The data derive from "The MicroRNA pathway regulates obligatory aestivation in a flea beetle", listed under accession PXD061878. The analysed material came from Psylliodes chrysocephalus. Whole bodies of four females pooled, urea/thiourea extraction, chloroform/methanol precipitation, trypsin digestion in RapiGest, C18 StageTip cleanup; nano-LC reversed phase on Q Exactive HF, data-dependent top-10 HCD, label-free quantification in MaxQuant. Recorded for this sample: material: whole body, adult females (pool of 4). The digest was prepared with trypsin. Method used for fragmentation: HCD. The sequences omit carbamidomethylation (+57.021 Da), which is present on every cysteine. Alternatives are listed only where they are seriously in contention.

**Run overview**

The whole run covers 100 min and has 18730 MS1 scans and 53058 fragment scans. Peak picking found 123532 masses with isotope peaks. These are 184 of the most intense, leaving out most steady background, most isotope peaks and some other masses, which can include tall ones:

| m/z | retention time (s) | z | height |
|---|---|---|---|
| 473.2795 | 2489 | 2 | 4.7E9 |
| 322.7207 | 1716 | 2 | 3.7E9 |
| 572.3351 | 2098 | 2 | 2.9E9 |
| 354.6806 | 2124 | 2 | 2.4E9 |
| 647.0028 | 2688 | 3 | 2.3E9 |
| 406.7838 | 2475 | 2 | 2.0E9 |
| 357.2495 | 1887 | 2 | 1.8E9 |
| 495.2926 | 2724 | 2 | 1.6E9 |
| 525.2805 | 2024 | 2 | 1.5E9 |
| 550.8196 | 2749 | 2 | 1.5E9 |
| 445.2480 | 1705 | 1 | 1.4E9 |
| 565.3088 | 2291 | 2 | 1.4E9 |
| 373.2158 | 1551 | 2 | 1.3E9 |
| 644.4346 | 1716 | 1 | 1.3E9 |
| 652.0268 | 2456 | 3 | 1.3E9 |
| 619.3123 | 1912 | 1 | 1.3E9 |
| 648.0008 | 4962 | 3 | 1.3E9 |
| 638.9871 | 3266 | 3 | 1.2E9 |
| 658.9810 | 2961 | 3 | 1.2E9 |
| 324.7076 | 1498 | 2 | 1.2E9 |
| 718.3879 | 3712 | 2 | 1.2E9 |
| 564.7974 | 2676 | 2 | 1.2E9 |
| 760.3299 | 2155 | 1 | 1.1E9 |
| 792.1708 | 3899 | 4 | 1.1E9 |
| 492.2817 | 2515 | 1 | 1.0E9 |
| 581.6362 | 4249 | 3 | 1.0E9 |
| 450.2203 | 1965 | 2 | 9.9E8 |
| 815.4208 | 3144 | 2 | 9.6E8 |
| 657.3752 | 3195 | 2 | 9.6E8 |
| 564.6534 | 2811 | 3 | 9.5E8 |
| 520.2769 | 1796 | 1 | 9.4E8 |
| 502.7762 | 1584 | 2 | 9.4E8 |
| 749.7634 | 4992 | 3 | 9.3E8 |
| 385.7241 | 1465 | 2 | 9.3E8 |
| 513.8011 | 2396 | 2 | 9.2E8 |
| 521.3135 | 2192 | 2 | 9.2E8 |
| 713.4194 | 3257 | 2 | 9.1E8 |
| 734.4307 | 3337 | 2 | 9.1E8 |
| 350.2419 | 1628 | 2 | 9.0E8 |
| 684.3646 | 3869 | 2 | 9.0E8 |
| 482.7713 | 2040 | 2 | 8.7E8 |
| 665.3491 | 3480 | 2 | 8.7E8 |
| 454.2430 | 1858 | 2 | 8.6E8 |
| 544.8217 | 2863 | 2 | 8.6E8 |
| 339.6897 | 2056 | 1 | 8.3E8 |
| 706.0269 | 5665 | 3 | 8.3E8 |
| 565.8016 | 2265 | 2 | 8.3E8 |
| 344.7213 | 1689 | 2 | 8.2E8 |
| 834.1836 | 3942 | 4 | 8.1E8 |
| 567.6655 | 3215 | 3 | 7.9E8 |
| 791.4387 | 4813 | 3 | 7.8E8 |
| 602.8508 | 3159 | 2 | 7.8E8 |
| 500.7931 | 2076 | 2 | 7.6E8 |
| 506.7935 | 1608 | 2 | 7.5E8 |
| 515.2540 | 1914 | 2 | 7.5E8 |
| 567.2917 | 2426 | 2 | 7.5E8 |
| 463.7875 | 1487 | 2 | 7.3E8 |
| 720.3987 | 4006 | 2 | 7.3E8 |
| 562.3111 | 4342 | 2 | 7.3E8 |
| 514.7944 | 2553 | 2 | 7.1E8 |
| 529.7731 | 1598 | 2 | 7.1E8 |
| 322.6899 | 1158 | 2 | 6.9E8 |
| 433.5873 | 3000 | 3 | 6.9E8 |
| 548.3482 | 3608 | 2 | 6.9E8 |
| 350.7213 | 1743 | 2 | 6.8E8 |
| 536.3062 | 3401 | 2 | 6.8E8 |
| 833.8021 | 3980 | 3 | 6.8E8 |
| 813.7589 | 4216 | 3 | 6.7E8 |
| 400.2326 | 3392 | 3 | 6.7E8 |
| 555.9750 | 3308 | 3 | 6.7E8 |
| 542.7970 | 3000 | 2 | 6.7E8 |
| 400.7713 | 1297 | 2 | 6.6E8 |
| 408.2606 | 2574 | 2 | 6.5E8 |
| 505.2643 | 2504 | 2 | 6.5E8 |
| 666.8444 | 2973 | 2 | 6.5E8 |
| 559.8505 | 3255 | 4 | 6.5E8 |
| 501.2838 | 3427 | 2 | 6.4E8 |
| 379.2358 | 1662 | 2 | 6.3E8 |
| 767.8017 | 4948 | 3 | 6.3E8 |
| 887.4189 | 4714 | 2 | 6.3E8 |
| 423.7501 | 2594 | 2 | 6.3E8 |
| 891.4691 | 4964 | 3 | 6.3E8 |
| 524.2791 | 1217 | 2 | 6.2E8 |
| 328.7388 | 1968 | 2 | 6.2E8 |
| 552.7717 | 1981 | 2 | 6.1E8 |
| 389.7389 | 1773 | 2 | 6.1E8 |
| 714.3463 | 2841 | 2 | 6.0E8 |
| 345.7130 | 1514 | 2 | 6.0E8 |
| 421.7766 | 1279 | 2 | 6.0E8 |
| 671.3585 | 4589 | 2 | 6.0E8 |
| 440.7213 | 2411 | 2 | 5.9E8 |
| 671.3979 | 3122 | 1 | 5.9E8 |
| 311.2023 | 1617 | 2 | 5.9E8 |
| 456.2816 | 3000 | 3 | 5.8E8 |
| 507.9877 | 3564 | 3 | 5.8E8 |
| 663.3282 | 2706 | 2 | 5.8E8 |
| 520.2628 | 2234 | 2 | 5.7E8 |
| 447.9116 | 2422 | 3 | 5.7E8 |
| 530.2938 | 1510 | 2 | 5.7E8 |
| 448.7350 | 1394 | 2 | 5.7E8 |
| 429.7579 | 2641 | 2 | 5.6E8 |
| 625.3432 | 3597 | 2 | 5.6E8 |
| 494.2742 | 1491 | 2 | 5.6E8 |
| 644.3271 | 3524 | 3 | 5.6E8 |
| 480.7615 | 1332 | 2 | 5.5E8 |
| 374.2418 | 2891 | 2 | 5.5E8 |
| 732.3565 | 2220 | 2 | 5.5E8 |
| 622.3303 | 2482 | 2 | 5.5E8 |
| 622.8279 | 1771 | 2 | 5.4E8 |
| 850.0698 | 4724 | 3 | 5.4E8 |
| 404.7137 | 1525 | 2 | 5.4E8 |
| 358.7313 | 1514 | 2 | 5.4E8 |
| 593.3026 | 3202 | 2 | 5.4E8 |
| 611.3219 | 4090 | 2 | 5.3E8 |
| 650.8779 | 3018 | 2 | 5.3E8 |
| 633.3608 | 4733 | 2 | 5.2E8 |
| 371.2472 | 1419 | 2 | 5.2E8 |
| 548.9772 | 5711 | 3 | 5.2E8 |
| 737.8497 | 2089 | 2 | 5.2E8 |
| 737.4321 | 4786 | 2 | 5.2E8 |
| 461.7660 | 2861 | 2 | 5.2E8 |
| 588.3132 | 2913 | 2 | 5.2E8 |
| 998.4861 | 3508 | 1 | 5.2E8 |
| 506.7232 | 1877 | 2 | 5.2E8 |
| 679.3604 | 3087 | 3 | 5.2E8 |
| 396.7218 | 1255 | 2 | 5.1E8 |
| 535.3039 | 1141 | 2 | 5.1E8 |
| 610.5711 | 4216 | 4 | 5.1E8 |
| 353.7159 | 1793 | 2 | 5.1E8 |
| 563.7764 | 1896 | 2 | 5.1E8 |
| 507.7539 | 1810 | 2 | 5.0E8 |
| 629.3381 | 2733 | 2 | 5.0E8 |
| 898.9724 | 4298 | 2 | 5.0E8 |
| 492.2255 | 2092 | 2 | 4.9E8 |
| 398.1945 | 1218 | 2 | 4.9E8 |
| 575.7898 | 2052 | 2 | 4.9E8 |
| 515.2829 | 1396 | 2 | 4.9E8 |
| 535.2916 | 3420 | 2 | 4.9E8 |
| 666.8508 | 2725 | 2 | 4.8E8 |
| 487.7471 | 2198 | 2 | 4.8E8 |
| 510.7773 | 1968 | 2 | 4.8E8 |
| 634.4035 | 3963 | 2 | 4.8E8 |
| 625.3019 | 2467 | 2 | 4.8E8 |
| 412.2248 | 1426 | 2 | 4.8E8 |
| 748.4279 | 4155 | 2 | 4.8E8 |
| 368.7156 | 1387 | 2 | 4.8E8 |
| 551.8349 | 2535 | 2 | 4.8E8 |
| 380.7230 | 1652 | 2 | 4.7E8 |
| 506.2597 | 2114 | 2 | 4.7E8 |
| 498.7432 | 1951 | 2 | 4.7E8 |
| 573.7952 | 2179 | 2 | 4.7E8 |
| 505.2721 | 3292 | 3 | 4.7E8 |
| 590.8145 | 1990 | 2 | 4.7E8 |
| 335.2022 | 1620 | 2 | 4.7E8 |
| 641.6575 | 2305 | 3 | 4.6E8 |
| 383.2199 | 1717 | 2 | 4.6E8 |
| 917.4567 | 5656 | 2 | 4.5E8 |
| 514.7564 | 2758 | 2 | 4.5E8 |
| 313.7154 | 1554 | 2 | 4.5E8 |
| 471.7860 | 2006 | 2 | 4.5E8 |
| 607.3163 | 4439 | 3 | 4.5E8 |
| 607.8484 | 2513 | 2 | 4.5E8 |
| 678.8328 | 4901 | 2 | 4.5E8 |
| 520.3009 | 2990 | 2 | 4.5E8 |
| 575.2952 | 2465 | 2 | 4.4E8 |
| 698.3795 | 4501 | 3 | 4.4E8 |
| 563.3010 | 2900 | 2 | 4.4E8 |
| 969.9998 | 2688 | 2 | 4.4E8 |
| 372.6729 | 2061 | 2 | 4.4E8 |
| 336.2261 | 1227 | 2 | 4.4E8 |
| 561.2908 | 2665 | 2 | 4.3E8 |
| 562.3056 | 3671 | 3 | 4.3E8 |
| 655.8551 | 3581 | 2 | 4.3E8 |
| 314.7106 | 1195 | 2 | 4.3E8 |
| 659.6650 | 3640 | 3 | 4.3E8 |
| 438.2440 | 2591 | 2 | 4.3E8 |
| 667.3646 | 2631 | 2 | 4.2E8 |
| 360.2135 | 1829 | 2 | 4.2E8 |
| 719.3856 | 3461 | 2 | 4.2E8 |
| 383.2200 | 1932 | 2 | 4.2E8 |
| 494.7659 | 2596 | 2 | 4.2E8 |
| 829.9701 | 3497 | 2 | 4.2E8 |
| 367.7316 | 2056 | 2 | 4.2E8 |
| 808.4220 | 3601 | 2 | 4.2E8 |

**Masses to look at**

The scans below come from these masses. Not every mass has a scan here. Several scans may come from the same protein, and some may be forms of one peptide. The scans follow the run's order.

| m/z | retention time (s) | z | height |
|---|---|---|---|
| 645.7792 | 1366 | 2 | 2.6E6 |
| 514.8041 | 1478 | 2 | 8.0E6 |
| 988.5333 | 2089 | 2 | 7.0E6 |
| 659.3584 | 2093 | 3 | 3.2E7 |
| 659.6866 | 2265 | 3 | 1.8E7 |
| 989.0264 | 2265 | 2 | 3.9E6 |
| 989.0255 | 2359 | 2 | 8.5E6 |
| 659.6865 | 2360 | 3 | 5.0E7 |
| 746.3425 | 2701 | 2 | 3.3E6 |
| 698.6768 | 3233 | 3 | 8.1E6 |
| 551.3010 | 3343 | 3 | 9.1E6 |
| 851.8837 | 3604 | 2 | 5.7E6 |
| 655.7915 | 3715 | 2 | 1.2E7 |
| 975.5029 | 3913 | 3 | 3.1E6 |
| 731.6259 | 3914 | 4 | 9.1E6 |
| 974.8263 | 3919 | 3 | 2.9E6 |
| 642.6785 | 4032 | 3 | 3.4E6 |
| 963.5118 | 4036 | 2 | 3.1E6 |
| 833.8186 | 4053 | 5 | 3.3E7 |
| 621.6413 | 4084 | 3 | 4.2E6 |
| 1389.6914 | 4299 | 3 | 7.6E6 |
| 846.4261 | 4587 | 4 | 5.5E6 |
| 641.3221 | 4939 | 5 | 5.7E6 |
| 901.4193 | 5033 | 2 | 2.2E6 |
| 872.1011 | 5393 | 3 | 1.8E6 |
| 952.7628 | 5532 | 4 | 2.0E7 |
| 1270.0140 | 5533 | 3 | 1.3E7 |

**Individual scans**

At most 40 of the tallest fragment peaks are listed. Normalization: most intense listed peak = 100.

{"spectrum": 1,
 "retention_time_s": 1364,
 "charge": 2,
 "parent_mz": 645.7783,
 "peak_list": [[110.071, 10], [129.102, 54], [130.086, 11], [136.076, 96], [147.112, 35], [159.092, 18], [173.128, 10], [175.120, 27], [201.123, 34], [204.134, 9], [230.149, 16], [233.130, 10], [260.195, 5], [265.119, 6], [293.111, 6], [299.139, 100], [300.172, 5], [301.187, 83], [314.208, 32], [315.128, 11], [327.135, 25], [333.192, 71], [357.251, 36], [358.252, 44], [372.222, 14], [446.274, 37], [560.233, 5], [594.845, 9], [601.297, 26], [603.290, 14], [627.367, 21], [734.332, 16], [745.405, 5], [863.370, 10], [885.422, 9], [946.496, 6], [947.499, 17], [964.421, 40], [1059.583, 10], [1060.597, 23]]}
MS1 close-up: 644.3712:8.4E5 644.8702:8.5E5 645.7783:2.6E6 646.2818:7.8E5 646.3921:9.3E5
Best hit: YYTEMCAAPGK (0.99)
Ions assigned: {"y(1)": 147.112, "y(2)": 204.134, "y(3)": 301.187, "y(4)": 372.222, "y(6)": 603.290, "y(7)": 734.332, "y(8)": 863.370, "y(9)": 964.421, "b(2)": 327.135, "y(1)-H2O": 129.102, "y(1)-NH3": 130.086, "a(2)": 299.139, "int. YT": 265.119, "imm. Y": 136.076}

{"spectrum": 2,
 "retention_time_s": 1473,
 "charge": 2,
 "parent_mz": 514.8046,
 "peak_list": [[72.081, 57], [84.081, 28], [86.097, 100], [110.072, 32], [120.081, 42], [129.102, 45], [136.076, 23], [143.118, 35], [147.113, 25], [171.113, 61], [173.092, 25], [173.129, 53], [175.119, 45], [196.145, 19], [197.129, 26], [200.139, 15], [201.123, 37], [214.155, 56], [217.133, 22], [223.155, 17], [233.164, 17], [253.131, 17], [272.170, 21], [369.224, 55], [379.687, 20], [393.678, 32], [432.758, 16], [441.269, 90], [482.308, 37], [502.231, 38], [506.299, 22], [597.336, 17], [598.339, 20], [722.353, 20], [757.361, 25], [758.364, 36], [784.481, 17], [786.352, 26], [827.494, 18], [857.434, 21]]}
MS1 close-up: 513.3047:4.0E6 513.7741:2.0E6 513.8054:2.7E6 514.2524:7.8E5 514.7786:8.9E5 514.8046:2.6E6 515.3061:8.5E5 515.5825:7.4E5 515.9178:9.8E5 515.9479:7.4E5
Best hit: no confident match

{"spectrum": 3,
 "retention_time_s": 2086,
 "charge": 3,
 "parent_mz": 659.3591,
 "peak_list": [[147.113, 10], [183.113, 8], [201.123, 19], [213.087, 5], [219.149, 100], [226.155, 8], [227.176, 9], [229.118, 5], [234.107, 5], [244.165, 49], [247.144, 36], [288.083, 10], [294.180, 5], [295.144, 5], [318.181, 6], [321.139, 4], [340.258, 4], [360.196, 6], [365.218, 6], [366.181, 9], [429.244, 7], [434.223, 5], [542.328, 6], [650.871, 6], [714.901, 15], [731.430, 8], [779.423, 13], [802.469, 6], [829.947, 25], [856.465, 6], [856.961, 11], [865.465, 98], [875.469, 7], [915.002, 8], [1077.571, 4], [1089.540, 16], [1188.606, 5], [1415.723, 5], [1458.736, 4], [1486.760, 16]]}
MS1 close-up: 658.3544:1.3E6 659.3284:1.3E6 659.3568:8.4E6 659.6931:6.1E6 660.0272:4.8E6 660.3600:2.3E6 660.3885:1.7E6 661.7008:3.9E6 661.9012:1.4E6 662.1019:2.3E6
Best hit: FVATENGYRPTVVIGQPK (0.99)
Ions assigned: {"y(1)": 147.113, "y(2)": 244.165, "y(4)": 429.244, "y(5)": 542.328, "y(13)^2+": 714.901, "y(14)^2+": 779.423, "y(15)^2+": 829.947, "y(16)^2+": 865.465, "y(17)^2+": 915.002, "b(2)": 247.144, "b(3)": 318.181, "y(2)-H2O": 226.155, "y(16)-H2O^2+": 856.465, "a(2)": 219.149, "int. TV-H2O": 183.113, "int. TV": 201.123, "y(16)-H2O^2+ iso1": 856.961}

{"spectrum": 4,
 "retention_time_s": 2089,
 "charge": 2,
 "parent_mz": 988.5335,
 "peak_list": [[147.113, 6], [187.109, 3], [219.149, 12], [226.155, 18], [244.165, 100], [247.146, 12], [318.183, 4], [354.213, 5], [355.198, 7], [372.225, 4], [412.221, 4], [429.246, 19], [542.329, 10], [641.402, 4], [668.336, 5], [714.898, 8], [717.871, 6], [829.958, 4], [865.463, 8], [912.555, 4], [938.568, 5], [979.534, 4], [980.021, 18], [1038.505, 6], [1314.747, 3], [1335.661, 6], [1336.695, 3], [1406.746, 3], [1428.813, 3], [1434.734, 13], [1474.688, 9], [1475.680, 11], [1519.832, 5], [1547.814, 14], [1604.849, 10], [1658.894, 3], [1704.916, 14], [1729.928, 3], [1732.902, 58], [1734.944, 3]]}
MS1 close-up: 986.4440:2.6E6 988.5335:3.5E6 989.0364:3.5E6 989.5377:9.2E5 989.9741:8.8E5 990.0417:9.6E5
Same neutral mass as scan 3, in a different charge state and at about the same time. The peaks in common include that scan's b(3), y(1), y(2), y(4), y(5), y(13)^2+, y(15)^2+ and y(16)^2+.
Best hit: FVATENGYRPTVVIGQPK (0.99)
Ions assigned: {"y(1)": 147.113, "y(2)": 244.165, "y(3)": 372.225, "y(4)": 429.246, "y(5)": 542.329, "y(6)": 641.402, "y(9)": 938.568, "y(12)": 1314.747, "y(13)": 1428.813, "y(13)^2+": 714.898, "y(15)": 1658.894, "y(15)^2+": 829.958, "y(16)": 1729.928, "y(16)^2+": 865.463, "b(2)": 247.146, "b(3)": 318.183, "b(9)": 1038.505, "b(12)": 1335.661, "b(12)^2+": 668.336, "b(13)": 1434.734, "b(13)^2+": 717.871, "b(14)": 1547.814, "b(15)": 1604.849, "b(16)": 1732.902, "y(2)-H2O": 226.155, "y(3)-H2O": 354.213, "y(3)-NH3": 355.198, "y(4)-NH3": 412.221, "a(2)": 219.149, "a(13)": 1406.746, "a(14)": 1519.832, "a(16)": 1704.916, "prec-H2O^2+": 979.534, "prec-NH3^2+": 980.021}

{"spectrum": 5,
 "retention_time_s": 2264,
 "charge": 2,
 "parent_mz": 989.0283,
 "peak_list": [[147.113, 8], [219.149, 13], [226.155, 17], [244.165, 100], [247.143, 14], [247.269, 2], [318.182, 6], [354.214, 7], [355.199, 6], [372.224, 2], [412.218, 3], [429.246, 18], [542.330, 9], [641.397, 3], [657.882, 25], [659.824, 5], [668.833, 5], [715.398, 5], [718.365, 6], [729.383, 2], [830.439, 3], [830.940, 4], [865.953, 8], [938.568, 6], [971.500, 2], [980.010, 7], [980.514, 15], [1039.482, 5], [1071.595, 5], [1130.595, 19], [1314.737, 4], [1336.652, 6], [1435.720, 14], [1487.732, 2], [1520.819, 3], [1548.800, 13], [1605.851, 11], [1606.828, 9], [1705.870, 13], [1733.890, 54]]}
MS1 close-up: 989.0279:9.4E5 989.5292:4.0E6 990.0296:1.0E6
Against scan 3, the neutral mass is about 0.99 Da heavier. Shared peaks include scan 3's b(2), b(3), y(1), y(2), y(4) and y(5). Moved by the same mass, divided by the ion's charge: scan 3's y(13)^2+ to 715.398, y(15)^2+ to 830.439, y(16)^2+ to 865.953.
Best hit: FVATEN(deam)GYRPTVVIGQPK (0.98)
Ions assigned: {"y(1)": 147.113, "y(2)": 244.165, "y(3)": 372.224, "y(4)": 429.246, "y(5)": 542.330, "y(6)": 641.397, "y(9)": 938.568, "y(12)": 1314.737, "y(12)^2+": 657.882, "y(13)^2+": 715.398, "y(15)^2+": 830.439, "y(16)^2+": 865.953, "b(2)": 247.143, "b(3)": 318.182, "b(9)": 1039.482, "b(12)": 1336.652, "b(12)^2+": 668.833, "b(13)": 1435.720, "b(13)^2+": 718.365, "b(14)": 1548.800, "b(16)": 1733.890, "y(2)-H2O": 226.155, "y(3)-H2O": 354.214, "y(3)-NH3": 355.199, "y(4)-NH3": 412.218, "b(12)-H2O^2+": 659.824, "a(2)": 219.149, "a(14)": 1520.819, "prec-H2O^2+": 980.010, "prec-NH3^2+": 980.514, "y(15)^2+ iso1": 830.940}

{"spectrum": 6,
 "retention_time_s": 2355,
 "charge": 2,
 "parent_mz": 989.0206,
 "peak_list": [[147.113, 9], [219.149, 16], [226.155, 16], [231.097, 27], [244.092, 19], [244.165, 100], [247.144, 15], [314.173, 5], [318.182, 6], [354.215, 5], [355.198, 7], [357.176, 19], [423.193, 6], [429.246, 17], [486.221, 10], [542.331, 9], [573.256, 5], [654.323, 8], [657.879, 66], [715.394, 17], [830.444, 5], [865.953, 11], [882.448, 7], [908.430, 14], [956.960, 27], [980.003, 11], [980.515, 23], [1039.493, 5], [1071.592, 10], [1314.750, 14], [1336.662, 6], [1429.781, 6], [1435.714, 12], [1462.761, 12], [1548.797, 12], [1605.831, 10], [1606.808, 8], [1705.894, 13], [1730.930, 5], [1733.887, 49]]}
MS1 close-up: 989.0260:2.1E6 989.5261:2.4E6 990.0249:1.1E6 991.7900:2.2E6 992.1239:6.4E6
The same precursor as scan 5, but 2 min later. Shared peaks include that scan's y(2), y(4), y(5), y(12), y(12)^2+, y(13)^2+, y(15)^2+ and y(16)^2+.
Best hit: FVATEN(deam)GYRPTVVIGQPK (0.99)
Ions assigned: {"y(1)": 147.113, "y(2)": 244.165, "y(4)": 429.246, "y(5)": 542.331, "y(12)": 1314.750, "y(12)^2+": 657.879, "y(13)": 1429.781, "y(13)^2+": 715.394, "y(15)^2+": 830.444, "y(16)": 1730.930, "y(16)^2+": 865.953, "b(2)": 247.144, "b(3)": 318.182, "b(9)": 1039.493, "b(12)": 1336.662, "b(13)": 1435.714, "b(14)": 1548.797, "b(15)": 1605.831, "b(16)": 1733.887, "y(2)-H2O": 226.155, "y(3)-H2O": 354.215, "y(3)-NH3": 355.198, "a(2)": 219.149, "a(16)": 1705.894, "prec-NH3^2+": 980.515, "int. TE": 231.097}

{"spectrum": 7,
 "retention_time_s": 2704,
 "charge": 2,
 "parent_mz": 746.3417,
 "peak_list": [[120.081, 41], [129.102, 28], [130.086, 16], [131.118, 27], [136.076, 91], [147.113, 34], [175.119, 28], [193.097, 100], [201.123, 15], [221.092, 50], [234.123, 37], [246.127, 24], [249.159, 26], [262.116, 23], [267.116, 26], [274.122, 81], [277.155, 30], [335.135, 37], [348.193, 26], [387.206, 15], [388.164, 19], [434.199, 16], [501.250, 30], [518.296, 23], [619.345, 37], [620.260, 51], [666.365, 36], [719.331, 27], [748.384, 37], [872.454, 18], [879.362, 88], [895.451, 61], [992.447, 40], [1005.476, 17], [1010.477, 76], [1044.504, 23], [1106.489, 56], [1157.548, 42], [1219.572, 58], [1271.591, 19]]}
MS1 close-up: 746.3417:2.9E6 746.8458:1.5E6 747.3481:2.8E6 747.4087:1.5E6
Best hit: GYNFDFETSNGIK (0.99)
Ions assigned: {"y(1)": 147.113, "y(5)": 518.296, "y(6)": 619.345, "y(7)": 748.384, "y(8)": 895.451, "y(9)": 1010.477, "y(10)": 1157.548, "y(11)": 1271.591, "b(2)": 221.092, "b(3)": 335.135, "y(1)-H2O": 129.102, "y(1)-NH3": 130.086, "a(2)": 193.097, "int. NF-CO": 234.123, "int. NF": 262.116, "imm. F": 120.081, "imm. Y": 136.076}

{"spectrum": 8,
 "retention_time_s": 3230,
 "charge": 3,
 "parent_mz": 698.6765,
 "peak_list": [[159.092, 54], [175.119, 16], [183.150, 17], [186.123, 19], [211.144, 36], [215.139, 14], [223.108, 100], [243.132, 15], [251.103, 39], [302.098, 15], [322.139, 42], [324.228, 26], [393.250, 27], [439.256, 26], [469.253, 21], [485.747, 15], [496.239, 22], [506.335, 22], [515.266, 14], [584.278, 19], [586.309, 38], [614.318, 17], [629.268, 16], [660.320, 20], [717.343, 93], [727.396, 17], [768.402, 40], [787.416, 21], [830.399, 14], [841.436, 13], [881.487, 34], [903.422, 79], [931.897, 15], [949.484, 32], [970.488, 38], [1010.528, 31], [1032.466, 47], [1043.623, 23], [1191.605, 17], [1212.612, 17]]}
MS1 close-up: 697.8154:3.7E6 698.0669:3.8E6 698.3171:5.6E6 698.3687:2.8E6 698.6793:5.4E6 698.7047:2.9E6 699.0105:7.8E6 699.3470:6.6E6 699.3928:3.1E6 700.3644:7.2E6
Best hit: SYALKPGTMIEWGNNWAR (0.99)
Ions assigned: {"y(1)": 175.119, "y(5)": 660.320, "y(6)": 717.343, "y(7)": 903.422, "y(8)": 1032.466, "y(14)^2+": 830.399, "b(2)": 251.103, "b(3)": 322.139, "b(9)": 949.484, "b(11)": 1191.605, "a(2)": 223.108, "int. IE-CO": 215.139, "int. IE": 243.132, "imm. W": 159.092}

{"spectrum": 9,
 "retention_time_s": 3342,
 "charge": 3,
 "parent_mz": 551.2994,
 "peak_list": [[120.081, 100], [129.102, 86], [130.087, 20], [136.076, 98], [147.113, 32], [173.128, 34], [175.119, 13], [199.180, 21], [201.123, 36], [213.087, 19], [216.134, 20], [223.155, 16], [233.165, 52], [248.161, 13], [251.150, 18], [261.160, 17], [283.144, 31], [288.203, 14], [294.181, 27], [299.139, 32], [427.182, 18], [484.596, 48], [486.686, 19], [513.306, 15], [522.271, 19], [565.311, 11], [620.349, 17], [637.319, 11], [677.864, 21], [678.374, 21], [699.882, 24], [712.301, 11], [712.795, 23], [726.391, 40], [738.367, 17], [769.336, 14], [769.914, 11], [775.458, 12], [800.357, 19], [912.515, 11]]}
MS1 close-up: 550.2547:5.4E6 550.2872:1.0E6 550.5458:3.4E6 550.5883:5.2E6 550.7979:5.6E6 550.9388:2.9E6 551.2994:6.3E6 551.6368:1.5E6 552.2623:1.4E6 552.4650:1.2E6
Best hit: ISPDVDLHELATLTK (0.99)
Ions assigned: {"y(1)": 147.113, "y(2)": 248.161, "y(7)": 775.458, "y(8)": 912.515, "y(9)^2+": 513.306, "y(11)^2+": 620.349, "y(12)^2+": 677.864, "y(13)^2+": 726.391, "y(13)^3+": 484.596, "b(2)": 201.123, "y(1)-H2O": 129.102, "y(1)-NH3": 130.087, "b(12)-H2O^2+": 637.319, "a(2)": 173.128, "int. PDVD": 427.182}

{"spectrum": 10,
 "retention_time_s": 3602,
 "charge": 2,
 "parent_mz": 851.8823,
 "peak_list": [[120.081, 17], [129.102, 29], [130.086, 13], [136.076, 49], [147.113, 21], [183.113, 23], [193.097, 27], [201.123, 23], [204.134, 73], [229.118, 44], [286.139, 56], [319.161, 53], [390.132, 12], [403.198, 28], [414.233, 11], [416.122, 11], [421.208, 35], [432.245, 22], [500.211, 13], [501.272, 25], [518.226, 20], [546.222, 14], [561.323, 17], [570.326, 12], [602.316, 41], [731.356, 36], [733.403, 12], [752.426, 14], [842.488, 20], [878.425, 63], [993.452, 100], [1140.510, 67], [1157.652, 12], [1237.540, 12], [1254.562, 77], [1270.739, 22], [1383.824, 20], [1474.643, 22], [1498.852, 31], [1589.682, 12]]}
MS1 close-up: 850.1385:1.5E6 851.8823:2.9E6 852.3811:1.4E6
Best hit: LDGYNFDFETSN(-nh3)GIK (0.70); other (0.30)
Ions assigned: {"y(1)": 147.113, "y(4)": 414.233, "y(6)": 602.316, "y(7)": 731.356, "y(8)": 878.425, "y(9)": 993.452, "y(10)": 1140.510, "y(11)": 1254.562, "y(13)": 1474.643, "y(14)": 1589.682, "b(2)": 229.118, "b(3)": 286.139, "y(1)-H2O": 129.102, "y(1)-NH3": 130.086, "y(11)-NH3": 1237.540, "b(5)-NH3": 546.222, "a(2)": 201.123, "imm. F": 120.081, "imm. Y": 136.076}

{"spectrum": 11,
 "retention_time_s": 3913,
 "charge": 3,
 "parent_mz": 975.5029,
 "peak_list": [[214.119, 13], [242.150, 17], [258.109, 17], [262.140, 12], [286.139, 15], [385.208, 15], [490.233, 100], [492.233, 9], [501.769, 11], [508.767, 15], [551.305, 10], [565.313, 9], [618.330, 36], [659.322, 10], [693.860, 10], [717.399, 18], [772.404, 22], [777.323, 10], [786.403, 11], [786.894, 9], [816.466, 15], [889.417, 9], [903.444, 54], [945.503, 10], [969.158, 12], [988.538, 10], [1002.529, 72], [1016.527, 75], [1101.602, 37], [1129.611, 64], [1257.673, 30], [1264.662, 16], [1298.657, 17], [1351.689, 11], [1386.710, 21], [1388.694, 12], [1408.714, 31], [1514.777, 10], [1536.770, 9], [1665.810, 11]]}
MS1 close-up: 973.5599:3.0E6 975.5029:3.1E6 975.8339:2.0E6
Best hit: MLREELMLLQEQGSYVGEVVKPMDK via the M+2 peak (0.99)
Ions assigned: {"y(2)": 262.140, "y(4)": 490.233, "y(5)": 618.330, "y(6)": 717.399, "y(7)": 816.466, "y(8)": 945.503, "y(9)": 1002.529, "y(9)^2+": 501.769, "y(10)": 1101.602, "y(10)^2+": 551.305, "y(11)": 1264.662, "y(12)": 1351.689, "y(13)": 1408.714, "y(14)": 1536.770, "y(15)": 1665.810, "b(5)": 659.322, "b(6)": 772.404, "b(7)": 903.444, "b(8)": 1016.527, "b(8)^2+": 508.767, "b(9)": 1129.611, "b(9)^2+": 565.313, "b(10)": 1257.673, "b(11)": 1386.710, "b(11)^2+": 693.860, "b(12)": 1514.777, "b(13)^2+": 786.403, "b(24)^2+": 1388.694, "a(8)": 988.538, "prec-NH3^3+": 969.158, "int. LQ": 242.150, "int. QE": 258.109, "int. VGE": 286.139, "int. VGEV": 385.208}

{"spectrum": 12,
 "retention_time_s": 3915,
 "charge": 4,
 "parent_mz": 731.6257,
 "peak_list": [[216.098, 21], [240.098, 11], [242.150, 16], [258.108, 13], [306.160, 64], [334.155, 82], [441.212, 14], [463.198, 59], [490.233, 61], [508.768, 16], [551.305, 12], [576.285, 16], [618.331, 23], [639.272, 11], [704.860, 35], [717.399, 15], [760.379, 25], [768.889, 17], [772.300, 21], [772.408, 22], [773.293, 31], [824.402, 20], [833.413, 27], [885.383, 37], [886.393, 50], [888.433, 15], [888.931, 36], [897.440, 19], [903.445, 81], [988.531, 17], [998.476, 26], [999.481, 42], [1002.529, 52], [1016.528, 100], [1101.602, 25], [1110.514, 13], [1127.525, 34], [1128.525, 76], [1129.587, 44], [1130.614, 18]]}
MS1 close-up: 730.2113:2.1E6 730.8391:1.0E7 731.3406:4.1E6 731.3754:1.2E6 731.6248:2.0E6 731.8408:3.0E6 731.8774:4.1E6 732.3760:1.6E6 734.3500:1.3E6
Best hit: MLREELMLLQEQGSYVGEVVKPMDK via the M+1 peak (0.99)
Ions assigned: {"y(4)": 490.233, "y(5)": 618.331, "y(6)": 717.399, "y(9)": 1002.529, "y(10)": 1101.602, "y(10)^2+": 551.305, "y(13)^2+": 704.860, "y(14)^2+": 768.889, "y(15)^2+": 833.413, "y(16)^2+": 897.440, "b(6)": 772.408, "b(7)": 903.445, "b(8)": 1016.528, "b(8)^2+": 508.768, "y(14)-NH3^2+": 760.379, "y(15)-H2O^2+": 824.402, "y(16)-H2O^2+": 888.433, "y(16)-NH3^2+": 888.931, "a(8)": 988.531, "int. QE-H2O": 240.098, "int. LQ": 242.150, "int. QE": 258.108}

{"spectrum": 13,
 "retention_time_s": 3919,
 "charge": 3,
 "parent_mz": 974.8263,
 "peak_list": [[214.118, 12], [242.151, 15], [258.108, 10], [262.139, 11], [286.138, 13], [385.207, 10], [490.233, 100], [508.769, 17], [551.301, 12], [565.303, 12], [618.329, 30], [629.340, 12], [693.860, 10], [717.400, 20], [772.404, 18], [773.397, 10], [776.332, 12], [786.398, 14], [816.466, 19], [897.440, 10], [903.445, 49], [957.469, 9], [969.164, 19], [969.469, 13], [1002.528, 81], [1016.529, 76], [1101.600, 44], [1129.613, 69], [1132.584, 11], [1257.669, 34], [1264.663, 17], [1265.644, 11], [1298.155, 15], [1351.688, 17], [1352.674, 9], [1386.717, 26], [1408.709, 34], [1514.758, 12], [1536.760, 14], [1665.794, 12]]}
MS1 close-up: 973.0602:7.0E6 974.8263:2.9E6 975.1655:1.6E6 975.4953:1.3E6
Best hit: MLREELMLLQEQGSYVGEVVKPMDK (0.99)
Ions assigned: {"y(2)": 262.139, "y(4)": 490.233, "y(5)": 618.329, "y(6)": 717.400, "y(7)": 816.466, "y(9)": 1002.528, "y(10)": 1101.600, "y(10)^2+": 551.301, "y(11)": 1264.663, "y(12)": 1351.688, "y(13)": 1408.709, "y(14)": 1536.760, "y(15)": 1665.794, "y(16)^2+": 897.440, "y(20)^2+": 1132.584, "b(6)": 772.404, "b(7)": 903.445, "b(8)": 1016.529, "b(8)^2+": 508.769, "b(9)": 1129.613, "b(9)^2+": 565.303, "b(10)": 1257.669, "b(10)^2+": 629.340, "b(11)": 1386.717, "b(11)^2+": 693.860, "b(12)": 1514.758, "b(13)^2+": 786.398, "b(22)^2+": 1265.644, "prec-NH3^3+": 969.164, "int. LQ": 242.151, "int. QE": 258.108, "int. VGE": 286.138, "int. VGEV": 385.207}

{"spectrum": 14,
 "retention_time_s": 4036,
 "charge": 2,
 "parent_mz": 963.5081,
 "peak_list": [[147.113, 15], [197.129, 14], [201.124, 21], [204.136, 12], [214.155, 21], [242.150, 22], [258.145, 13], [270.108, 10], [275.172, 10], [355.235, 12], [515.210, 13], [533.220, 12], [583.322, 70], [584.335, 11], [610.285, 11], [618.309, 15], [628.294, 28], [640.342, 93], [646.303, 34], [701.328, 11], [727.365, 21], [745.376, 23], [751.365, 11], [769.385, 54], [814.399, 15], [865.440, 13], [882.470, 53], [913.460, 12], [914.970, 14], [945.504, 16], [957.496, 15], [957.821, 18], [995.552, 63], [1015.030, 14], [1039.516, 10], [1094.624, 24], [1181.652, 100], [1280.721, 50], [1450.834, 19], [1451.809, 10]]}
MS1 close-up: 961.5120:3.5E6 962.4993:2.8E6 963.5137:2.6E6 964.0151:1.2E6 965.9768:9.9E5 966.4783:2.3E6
Best hit: ATDTSGLVSVLIEGPPNAGK (0.90)
Ions assigned: {"y(1)": 147.113, "y(2)": 204.136, "y(3)": 275.172, "y(6)": 583.322, "y(7)": 640.342, "y(8)": 769.385, "y(9)": 882.470, "y(10)": 995.552, "y(11)": 1094.624, "y(12)": 1181.652, "y(13)": 1280.721, "y(15)": 1450.834, "b(6)": 533.220, "b(7)": 646.303, "b(8)": 745.376, "y(3)-NH3": 258.145, "y(9)-NH3": 865.440, "b(3)-H2O": 270.108, "b(6)-H2O": 515.210, "b(7)-H2O": 628.294, "b(8)-H2O": 727.365, "b(9)-H2O": 814.399, "b(10)-H2O": 913.460, "a(7)": 618.309}

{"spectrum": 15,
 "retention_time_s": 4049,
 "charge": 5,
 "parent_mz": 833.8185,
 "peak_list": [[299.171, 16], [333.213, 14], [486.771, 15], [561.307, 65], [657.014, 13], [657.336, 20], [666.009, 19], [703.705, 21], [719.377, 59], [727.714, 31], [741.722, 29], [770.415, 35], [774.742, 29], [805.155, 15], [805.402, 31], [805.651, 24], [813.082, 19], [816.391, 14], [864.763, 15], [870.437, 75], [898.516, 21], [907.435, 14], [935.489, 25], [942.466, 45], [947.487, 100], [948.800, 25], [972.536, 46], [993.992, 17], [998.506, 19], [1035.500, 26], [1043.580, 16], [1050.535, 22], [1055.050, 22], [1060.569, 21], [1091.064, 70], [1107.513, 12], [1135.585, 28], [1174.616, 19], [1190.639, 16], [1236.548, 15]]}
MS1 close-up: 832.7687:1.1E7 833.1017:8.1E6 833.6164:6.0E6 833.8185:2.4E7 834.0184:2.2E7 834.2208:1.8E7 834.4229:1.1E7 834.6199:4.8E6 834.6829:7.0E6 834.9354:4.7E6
Best hit: RTENGVLKPGTDKENDQLLNVDGDFSFNLLDGTPMSVK via the M+1 peak (0.85); other (0.15)
Ions assigned: {"y(3)": 333.213, "y(5)": 561.307, "y(7)": 719.377, "y(9)": 947.487, "y(10)": 1060.569, "y(11)": 1174.616, "b(6)": 657.336, "b(7)": 770.415, "b(8)": 898.516, "b(18)^2+": 998.506, "b(18)^3+": 666.009, "b(19)^2+": 1055.050, "b(19)^3+": 703.705, "b(20)^3+": 741.722, "b(21)^3+": 774.742, "b(22)^3+": 813.082, "b(24)^3+": 870.437, "b(28)^3+": 1035.500, "y(8)-H2O": 816.391}

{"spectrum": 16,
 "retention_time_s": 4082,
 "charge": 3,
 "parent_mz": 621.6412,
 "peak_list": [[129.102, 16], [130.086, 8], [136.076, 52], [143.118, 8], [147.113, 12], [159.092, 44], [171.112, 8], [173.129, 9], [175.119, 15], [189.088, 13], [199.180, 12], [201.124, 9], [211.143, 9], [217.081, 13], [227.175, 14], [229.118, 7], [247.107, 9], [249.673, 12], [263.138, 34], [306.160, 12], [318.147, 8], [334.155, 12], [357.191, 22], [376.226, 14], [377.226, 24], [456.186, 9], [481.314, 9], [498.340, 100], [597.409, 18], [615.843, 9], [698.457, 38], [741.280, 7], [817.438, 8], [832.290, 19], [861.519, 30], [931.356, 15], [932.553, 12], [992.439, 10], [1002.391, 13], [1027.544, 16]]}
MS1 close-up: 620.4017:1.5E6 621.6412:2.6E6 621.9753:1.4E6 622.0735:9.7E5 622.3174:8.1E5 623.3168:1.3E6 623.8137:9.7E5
Best hit: SPGWDECVAYTVPLIR (0.90)
Ions assigned: {"y(1)": 175.119, "y(4)": 498.340, "y(4)^2+": 249.673, "y(5)": 597.409, "y(6)": 698.457, "y(7)": 861.519, "y(8)": 932.553, "b(7)": 832.290, "b(8)": 931.356, "b(9)": 1002.391, "y(4)-NH3": 481.314, "int. VA-CO": 143.118, "int. VA": 171.112, "int. TV-CO": 173.129, "int. LI-CO": 199.180, "int. TV": 201.124, "int. PL": 211.143, "int. LI": 227.175, "int. PGWD": 456.186, "imm. Y": 136.076, "imm. W": 159.092}

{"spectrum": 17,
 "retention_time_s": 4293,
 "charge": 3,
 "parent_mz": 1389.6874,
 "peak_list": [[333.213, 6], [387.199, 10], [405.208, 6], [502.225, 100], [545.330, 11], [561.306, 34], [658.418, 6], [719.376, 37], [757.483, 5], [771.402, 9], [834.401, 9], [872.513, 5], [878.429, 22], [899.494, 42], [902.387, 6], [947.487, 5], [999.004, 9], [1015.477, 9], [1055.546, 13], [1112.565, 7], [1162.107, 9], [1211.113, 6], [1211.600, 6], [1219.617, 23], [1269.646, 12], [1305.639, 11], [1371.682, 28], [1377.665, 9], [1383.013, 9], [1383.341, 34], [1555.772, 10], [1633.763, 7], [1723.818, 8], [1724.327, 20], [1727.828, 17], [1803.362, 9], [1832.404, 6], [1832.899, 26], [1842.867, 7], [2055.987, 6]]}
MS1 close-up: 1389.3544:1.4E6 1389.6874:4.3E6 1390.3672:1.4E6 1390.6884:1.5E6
Best hit: RTEN(deam)GVLKPGTDKENDQLLNVDGDFSFNLLDGTPMSVK via the M+2 peak (0.90)
Ions assigned: {"y(3)": 333.213, "y(5)": 561.306, "y(7)": 719.376, "y(8)": 834.401, "y(9)": 947.487, "y(14)": 1555.772, "y(16)": 1727.828, "y(17)": 1842.867, "y(19)": 2055.987, "y(30)^2+": 1633.763, "y(34)^2+": 1832.404, "b(3)": 387.199, "b(4)": 502.225, "b(7)": 771.402, "b(8)": 899.494, "b(12)": 1269.646, "b(16)^2+": 878.429, "b(18)^2+": 999.004, "b(19)^2+": 1055.546, "b(20)^2+": 1112.565, "b(21)^2+": 1162.107, "b(22)^2+": 1219.617, "b(24)^2+": 1305.639, "b(31)^2+": 1723.818, "b(22)-NH3^2+": 1211.113, "prec-H2O^3+": 1383.013, "prec-NH3^3+": 1383.341, "b(31)^2+ iso1": 1724.327, "y(34)^2+ iso1": 1832.899}

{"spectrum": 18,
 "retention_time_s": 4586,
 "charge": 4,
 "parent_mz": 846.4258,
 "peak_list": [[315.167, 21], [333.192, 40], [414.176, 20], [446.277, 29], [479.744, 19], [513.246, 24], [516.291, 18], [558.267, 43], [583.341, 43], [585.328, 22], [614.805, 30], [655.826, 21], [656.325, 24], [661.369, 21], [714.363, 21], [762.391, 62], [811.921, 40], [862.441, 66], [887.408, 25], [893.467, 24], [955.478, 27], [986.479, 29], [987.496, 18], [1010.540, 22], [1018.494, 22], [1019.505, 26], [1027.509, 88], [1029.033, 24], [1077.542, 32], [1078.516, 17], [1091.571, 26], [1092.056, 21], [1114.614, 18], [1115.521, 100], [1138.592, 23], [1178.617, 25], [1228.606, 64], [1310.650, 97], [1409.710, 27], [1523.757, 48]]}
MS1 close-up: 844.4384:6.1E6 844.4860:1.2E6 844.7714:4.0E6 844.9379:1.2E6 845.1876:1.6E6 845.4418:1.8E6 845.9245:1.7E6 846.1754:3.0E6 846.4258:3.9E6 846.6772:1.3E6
Best hit: AQDSLEKDVELVGSWTVNVGDQDQALHLWK via the M+2 peak (0.99)
Ions assigned: {"y(2)": 333.192, "y(3)": 446.277, "y(4)": 583.341, "y(8)": 1010.540, "y(9)": 1138.592, "y(11)": 1310.650, "y(11)^2+": 655.826, "y(12)": 1409.710, "y(13)": 1523.757, "y(13)^2+": 762.391, "y(14)^2+": 811.921, "y(15)^2+": 862.441, "y(16)^2+": 955.478, "y(18)^2+": 1027.509, "b(8)": 887.408, "b(9)": 986.479, "b(10)": 1115.521, "b(10)^2+": 558.267, "b(11)": 1228.606, "b(11)^2+": 614.805, "y(18)-H2O^2+": 1018.494, "int. TVN": 315.167, "y(11)^2+ iso1": 656.325}

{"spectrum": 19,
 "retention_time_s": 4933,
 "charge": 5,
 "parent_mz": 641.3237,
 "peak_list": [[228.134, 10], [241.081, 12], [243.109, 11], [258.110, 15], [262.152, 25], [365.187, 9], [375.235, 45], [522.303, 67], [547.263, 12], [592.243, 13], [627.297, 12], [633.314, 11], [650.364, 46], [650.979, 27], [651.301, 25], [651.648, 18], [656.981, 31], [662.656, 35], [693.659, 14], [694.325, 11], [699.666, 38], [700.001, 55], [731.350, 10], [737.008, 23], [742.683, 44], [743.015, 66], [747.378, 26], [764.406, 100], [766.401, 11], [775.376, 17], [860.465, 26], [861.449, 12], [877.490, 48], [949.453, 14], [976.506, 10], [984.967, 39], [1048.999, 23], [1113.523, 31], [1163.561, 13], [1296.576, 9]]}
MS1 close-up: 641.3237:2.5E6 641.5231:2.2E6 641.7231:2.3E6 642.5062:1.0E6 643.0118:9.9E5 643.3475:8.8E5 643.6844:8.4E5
Best hit: SDFMHALEHDIKPAFGTAQEVINQFLSR via the M+1 peak (0.90)
Ions assigned: {"y(2)": 262.152, "y(3)": 375.235, "y(4)": 522.303, "y(5)": 650.364, "y(6)": 764.406, "y(7)": 877.490, "b(10)^2+": 592.243, "b(11)": 1296.576, "b(17)^2+": 949.453, "b(18)^2+": 984.967, "b(18)^3+": 656.981, "b(19)^2+": 1048.999, "b(19)^3+": 699.666, "b(20)^2+": 1113.523, "b(20)^3+": 742.683, "y(6)-NH3": 747.378, "y(7)-NH3": 860.465, "int. IN": 228.134, "int. NQ": 243.109, "int. QE": 258.110, "b(19)^3+ iso1": 700.001, "b(20)^3+ iso1": 743.015}

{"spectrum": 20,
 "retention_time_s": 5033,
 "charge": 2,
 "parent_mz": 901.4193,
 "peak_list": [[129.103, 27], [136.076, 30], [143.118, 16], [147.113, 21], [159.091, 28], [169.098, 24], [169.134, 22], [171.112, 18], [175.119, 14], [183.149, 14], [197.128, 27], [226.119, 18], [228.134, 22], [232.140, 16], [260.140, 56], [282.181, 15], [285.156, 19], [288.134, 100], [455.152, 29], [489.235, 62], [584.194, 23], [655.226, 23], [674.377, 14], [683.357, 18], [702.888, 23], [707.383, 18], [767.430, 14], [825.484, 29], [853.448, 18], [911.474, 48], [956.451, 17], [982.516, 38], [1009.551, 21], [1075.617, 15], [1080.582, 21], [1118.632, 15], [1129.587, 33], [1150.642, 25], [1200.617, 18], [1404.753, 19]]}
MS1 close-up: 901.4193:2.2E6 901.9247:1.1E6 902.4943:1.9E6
Best hit: QNNDEAFAGFFSQIGR via the M+1 peak (0.90)
Ions assigned: {"y(1)": 175.119, "y(2)": 232.140, "y(6)": 707.383, "y(8)": 911.474, "y(9)": 982.516, "y(10)": 1129.587, "y(11)": 1200.617, "b(4)-NH3": 455.152, "b(5)-NH3": 584.194, "b(6)-NH3": 655.226}

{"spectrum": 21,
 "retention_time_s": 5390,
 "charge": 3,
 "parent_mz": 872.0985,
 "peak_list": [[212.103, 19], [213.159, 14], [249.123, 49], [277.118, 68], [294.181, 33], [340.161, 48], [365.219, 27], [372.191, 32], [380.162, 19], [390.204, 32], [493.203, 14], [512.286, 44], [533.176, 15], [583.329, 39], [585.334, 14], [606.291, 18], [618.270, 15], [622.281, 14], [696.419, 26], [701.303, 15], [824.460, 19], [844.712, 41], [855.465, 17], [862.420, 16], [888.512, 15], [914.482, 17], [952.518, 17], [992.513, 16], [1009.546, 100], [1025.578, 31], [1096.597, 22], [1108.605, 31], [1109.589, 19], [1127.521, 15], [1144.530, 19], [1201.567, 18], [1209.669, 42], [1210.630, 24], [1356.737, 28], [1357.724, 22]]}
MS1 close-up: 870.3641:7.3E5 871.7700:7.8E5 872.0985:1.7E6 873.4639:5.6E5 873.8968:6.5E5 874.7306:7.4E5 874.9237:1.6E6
Best hit: EFLYSFPNQMFTVGQQLAFAFK via the M+1 peak (0.75); EFLYSFPN(deam)QMFTVGQQLAFAFK (0.15); EFLYSFPNQ(deam)MFTVGQQLAFAFK (0.05)
A deamidated peptide is hard to tell from a heavier isotope of the unmodified one.
Ions assigned (first sequence): {"y(2)": 294.181, "y(3)": 365.219, "y(4)": 512.286, "y(5)": 583.329, "y(6)": 696.419, "y(7)": 824.460, "y(8)": 952.518, "y(9)": 1009.546, "y(10)": 1108.605, "y(11)": 1209.669, "y(12)": 1356.737, "b(2)": 277.118, "b(3)": 390.204, "y(9)-NH3": 992.513, "b(3)-H2O": 372.191, "b(5)-H2O": 622.281, "a(2)": 249.123, "int. PN": 212.103, "int. PNQ": 340.161, "int. MFT": 380.162, "int. PNQMF": 618.270}

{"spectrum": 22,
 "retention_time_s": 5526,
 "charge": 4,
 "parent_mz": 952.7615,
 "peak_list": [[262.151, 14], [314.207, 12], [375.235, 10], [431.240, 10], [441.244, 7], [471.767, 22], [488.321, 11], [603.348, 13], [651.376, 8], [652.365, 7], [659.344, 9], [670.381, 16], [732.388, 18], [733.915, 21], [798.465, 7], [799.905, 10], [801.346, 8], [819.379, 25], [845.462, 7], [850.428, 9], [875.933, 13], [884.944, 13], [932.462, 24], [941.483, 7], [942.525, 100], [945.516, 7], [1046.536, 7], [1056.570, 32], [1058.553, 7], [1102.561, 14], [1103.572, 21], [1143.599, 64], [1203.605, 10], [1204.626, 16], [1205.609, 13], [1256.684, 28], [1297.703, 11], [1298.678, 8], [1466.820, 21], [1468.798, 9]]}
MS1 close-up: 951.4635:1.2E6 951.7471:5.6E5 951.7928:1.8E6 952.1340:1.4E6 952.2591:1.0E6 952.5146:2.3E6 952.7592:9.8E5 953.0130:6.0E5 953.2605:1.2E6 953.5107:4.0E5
Best hit: SILENLKPLDSSWDTSILVNNPLLSNPLEDIISR via the M+2 peak (0.90)
Ions assigned: {"y(2)": 262.151, "y(3)": 375.235, "y(4)": 488.321, "y(5)": 603.348, "y(6)": 732.388, "y(8)": 942.525, "y(8)^2+": 471.767, "y(9)": 1056.570, "y(10)": 1143.599, "y(11)": 1256.684, "y(13)": 1466.820, "y(13)^2+": 733.915, "y(23)^2+": 1298.678, "b(3)": 314.207, "b(6)": 670.381, "b(7)": 798.465, "b(12)": 1297.703, "b(14)^2+": 799.905, "b(15)^2+": 850.428, "y(17)-NH3^2+": 945.516, "b(6)-H2O": 652.365, "b(16)-H2O^2+": 884.944, "b(17)-H2O^2+": 941.483, "int. LVNN": 441.244}

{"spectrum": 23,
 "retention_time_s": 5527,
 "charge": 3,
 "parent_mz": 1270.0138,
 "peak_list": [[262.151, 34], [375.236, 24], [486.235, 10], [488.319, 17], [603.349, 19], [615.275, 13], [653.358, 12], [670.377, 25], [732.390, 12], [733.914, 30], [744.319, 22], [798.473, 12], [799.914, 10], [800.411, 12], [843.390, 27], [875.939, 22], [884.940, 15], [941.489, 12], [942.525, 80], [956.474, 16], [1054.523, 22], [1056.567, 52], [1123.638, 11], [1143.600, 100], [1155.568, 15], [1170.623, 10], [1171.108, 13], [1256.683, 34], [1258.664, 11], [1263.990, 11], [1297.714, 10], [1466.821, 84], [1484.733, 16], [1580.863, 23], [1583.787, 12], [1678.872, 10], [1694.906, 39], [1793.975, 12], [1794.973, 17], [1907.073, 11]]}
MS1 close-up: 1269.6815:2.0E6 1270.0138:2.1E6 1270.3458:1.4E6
Best hit: SILENLKPLDSSWDTSILVNNPLLSNPLEDIISR via the M+2 peak (0.99)
Ions assigned: {"y(2)": 262.151, "y(3)": 375.236, "y(4)": 488.319, "y(5)": 603.349, "y(6)": 732.390, "y(8)": 942.525, "y(9)": 1056.567, "y(10)": 1143.600, "y(11)": 1256.683, "y(13)": 1466.821, "y(13)^2+": 733.914, "y(14)": 1580.863, "y(15)": 1694.906, "y(16)": 1793.975, "y(17)": 1907.073, "b(6)": 670.377, "b(7)": 798.473, "b(10)": 1123.638, "b(14)^2+": 799.914, "b(16)-H2O^2+": 884.940, "b(17)-H2O^2+": 941.489, "b(14)^2+ iso1": 800.411, "y(16) iso1": 1794.973}

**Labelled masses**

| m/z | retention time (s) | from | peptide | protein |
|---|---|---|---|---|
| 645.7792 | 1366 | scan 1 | YYTEMCAAPGK | Phosphoglucomutase-2 (A0A9P0CMF2) |
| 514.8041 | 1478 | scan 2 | unknown | - |
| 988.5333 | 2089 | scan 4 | FVATENGYRPTVVIGQPK | Uncharacterized protein (A0A9P0CME9) |
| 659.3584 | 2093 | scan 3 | FVATENGYRPTVVIGQPK | Uncharacterized protein (A0A9P0CME9) |
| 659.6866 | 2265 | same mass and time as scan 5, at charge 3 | FVATEN(deam)GYRPTVVIGQPK | Uncharacterized protein (A0A9P0CME9) |
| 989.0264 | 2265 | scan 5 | FVATEN(deam)GYRPTVVIGQPK | Uncharacterized protein (A0A9P0CME9) |
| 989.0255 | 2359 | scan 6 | FVATEN(deam)GYRPTVVIGQPK | Uncharacterized protein (A0A9P0CME9) |
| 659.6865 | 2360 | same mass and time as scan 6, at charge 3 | FVATEN(deam)GYRPTVVIGQPK | Uncharacterized protein (A0A9P0CME9) |
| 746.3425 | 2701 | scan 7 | GYNFDFETSNGIK | Uncharacterized protein (A0A9P0CME9) |
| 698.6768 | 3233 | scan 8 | SYALKPGTMIEWGNNWAR | NIPSNAP domain-containing protein (A0A9P0G696) |
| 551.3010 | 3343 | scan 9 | ISPDVDLHELATLTK | Vesicle-fusing ATPase (A0A9P0G5F4) |
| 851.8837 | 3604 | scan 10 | LDGYNFDFETSN(-nh3)GIK (uncertain) | Uncharacterized protein (A0A9P0CME9), if the peptide is right |
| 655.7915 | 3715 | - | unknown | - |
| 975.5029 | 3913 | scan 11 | MLREELMLLQEQGSYVGEVVKPMDK via the M+2 peak | 26S proteasome regulatory subunit 8 (A0A9P0CSE3) |
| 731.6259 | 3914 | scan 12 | MLREELMLLQEQGSYVGEVVKPMDK via the M+1 peak | 26S proteasome regulatory subunit 8 (A0A9P0CSE3) |
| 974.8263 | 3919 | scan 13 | MLREELMLLQEQGSYVGEVVKPMDK | 26S proteasome regulatory subunit 8 (A0A9P0CSE3) |
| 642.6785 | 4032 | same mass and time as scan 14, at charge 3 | ATDTSGLVSVLIEGPPNAGK | Vesicle-fusing ATPase (A0A9P0G5F4) |
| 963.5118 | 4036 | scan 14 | ATDTSGLVSVLIEGPPNAGK | Vesicle-fusing ATPase (A0A9P0G5F4) |
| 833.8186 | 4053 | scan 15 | RTENGVLKPGTDKENDQLLNVDGDFSFNLLDGTPMSVK via the M+1 peak | Uncharacterized protein (A0A9P0CME9) |
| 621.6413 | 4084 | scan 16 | SPGWDECVAYTVPLIR | NIPSNAP domain-containing protein (A0A9P0G696) |
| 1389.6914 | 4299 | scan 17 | RTEN(deam)GVLKPGTDKENDQLLNVDGDFSFNLLDGTPMSVK via the M+2 peak | Uncharacterized protein (A0A9P0CME9) |
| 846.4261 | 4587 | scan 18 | AQDSLEKDVELVGSWTVNVGDQDQALHLWK via the M+2 peak | NIPSNAP domain-containing protein (A0A9P0G696) |
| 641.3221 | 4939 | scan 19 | SDFMHALEHDIKPAFGTAQEVINQFLSR via the M+1 peak | Vesicle-fusing ATPase (A0A9P0G5F4) |
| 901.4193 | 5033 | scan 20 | QNNDEAFAGFFSQIGR via the M+1 peak | NIPSNAP domain-containing protein (A0A9P0G696) |
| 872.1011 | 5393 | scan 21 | EFLYSFPNQMFTVGQQLAFAFK via the M+1 peak (uncertain) | Vesicle-fusing ATPase (A0A9P0G5F4) |
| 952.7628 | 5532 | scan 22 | SILENLKPLDSSWDTSILVNNPLLSNPLEDIISR via the M+2 peak | Phosphoglucomutase-2 (A0A9P0CMF2) |
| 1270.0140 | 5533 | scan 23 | SILENLKPLDSSWDTSILVNNPLLSNPLEDIISR via the M+2 peak | Phosphoglucomutase-2 (A0A9P0CMF2) |

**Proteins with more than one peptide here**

- Scans 1, 22 and 23: 2 peptides of Phosphoglucomutase-2 (PSYICH_LOCUS2845, A0A9P0CMF2). These scans cover residues 179-212 and 555-565 of its 599 residues.
- Scans 3, 4, 5, 6, 7, 15 and 17: 3 peptides of Uncharacterized protein (PSYICH_LOCUS6101, A0A9P0CME9). These scans cover residues 42-110 of its 114 residues. Scan 10 may belong here too.
- Scans 8, 16, 18 and 20: 4 peptides of NIPSNAP domain-containing protein (PSYICH_LOCUS609, A0A9P0G696). These scans cover residues 83-112, 174-191, 197-212 and 238-253 of its 269 residues.
- Scans 9, 14, 19 and 21: 4 peptides of Vesicle-fusing ATPase (PSYICH_LOCUS3864, A0A9P0G5F4). These scans cover residues 114-135, 414-428, 472-499 and 524-543 of its 739 residues.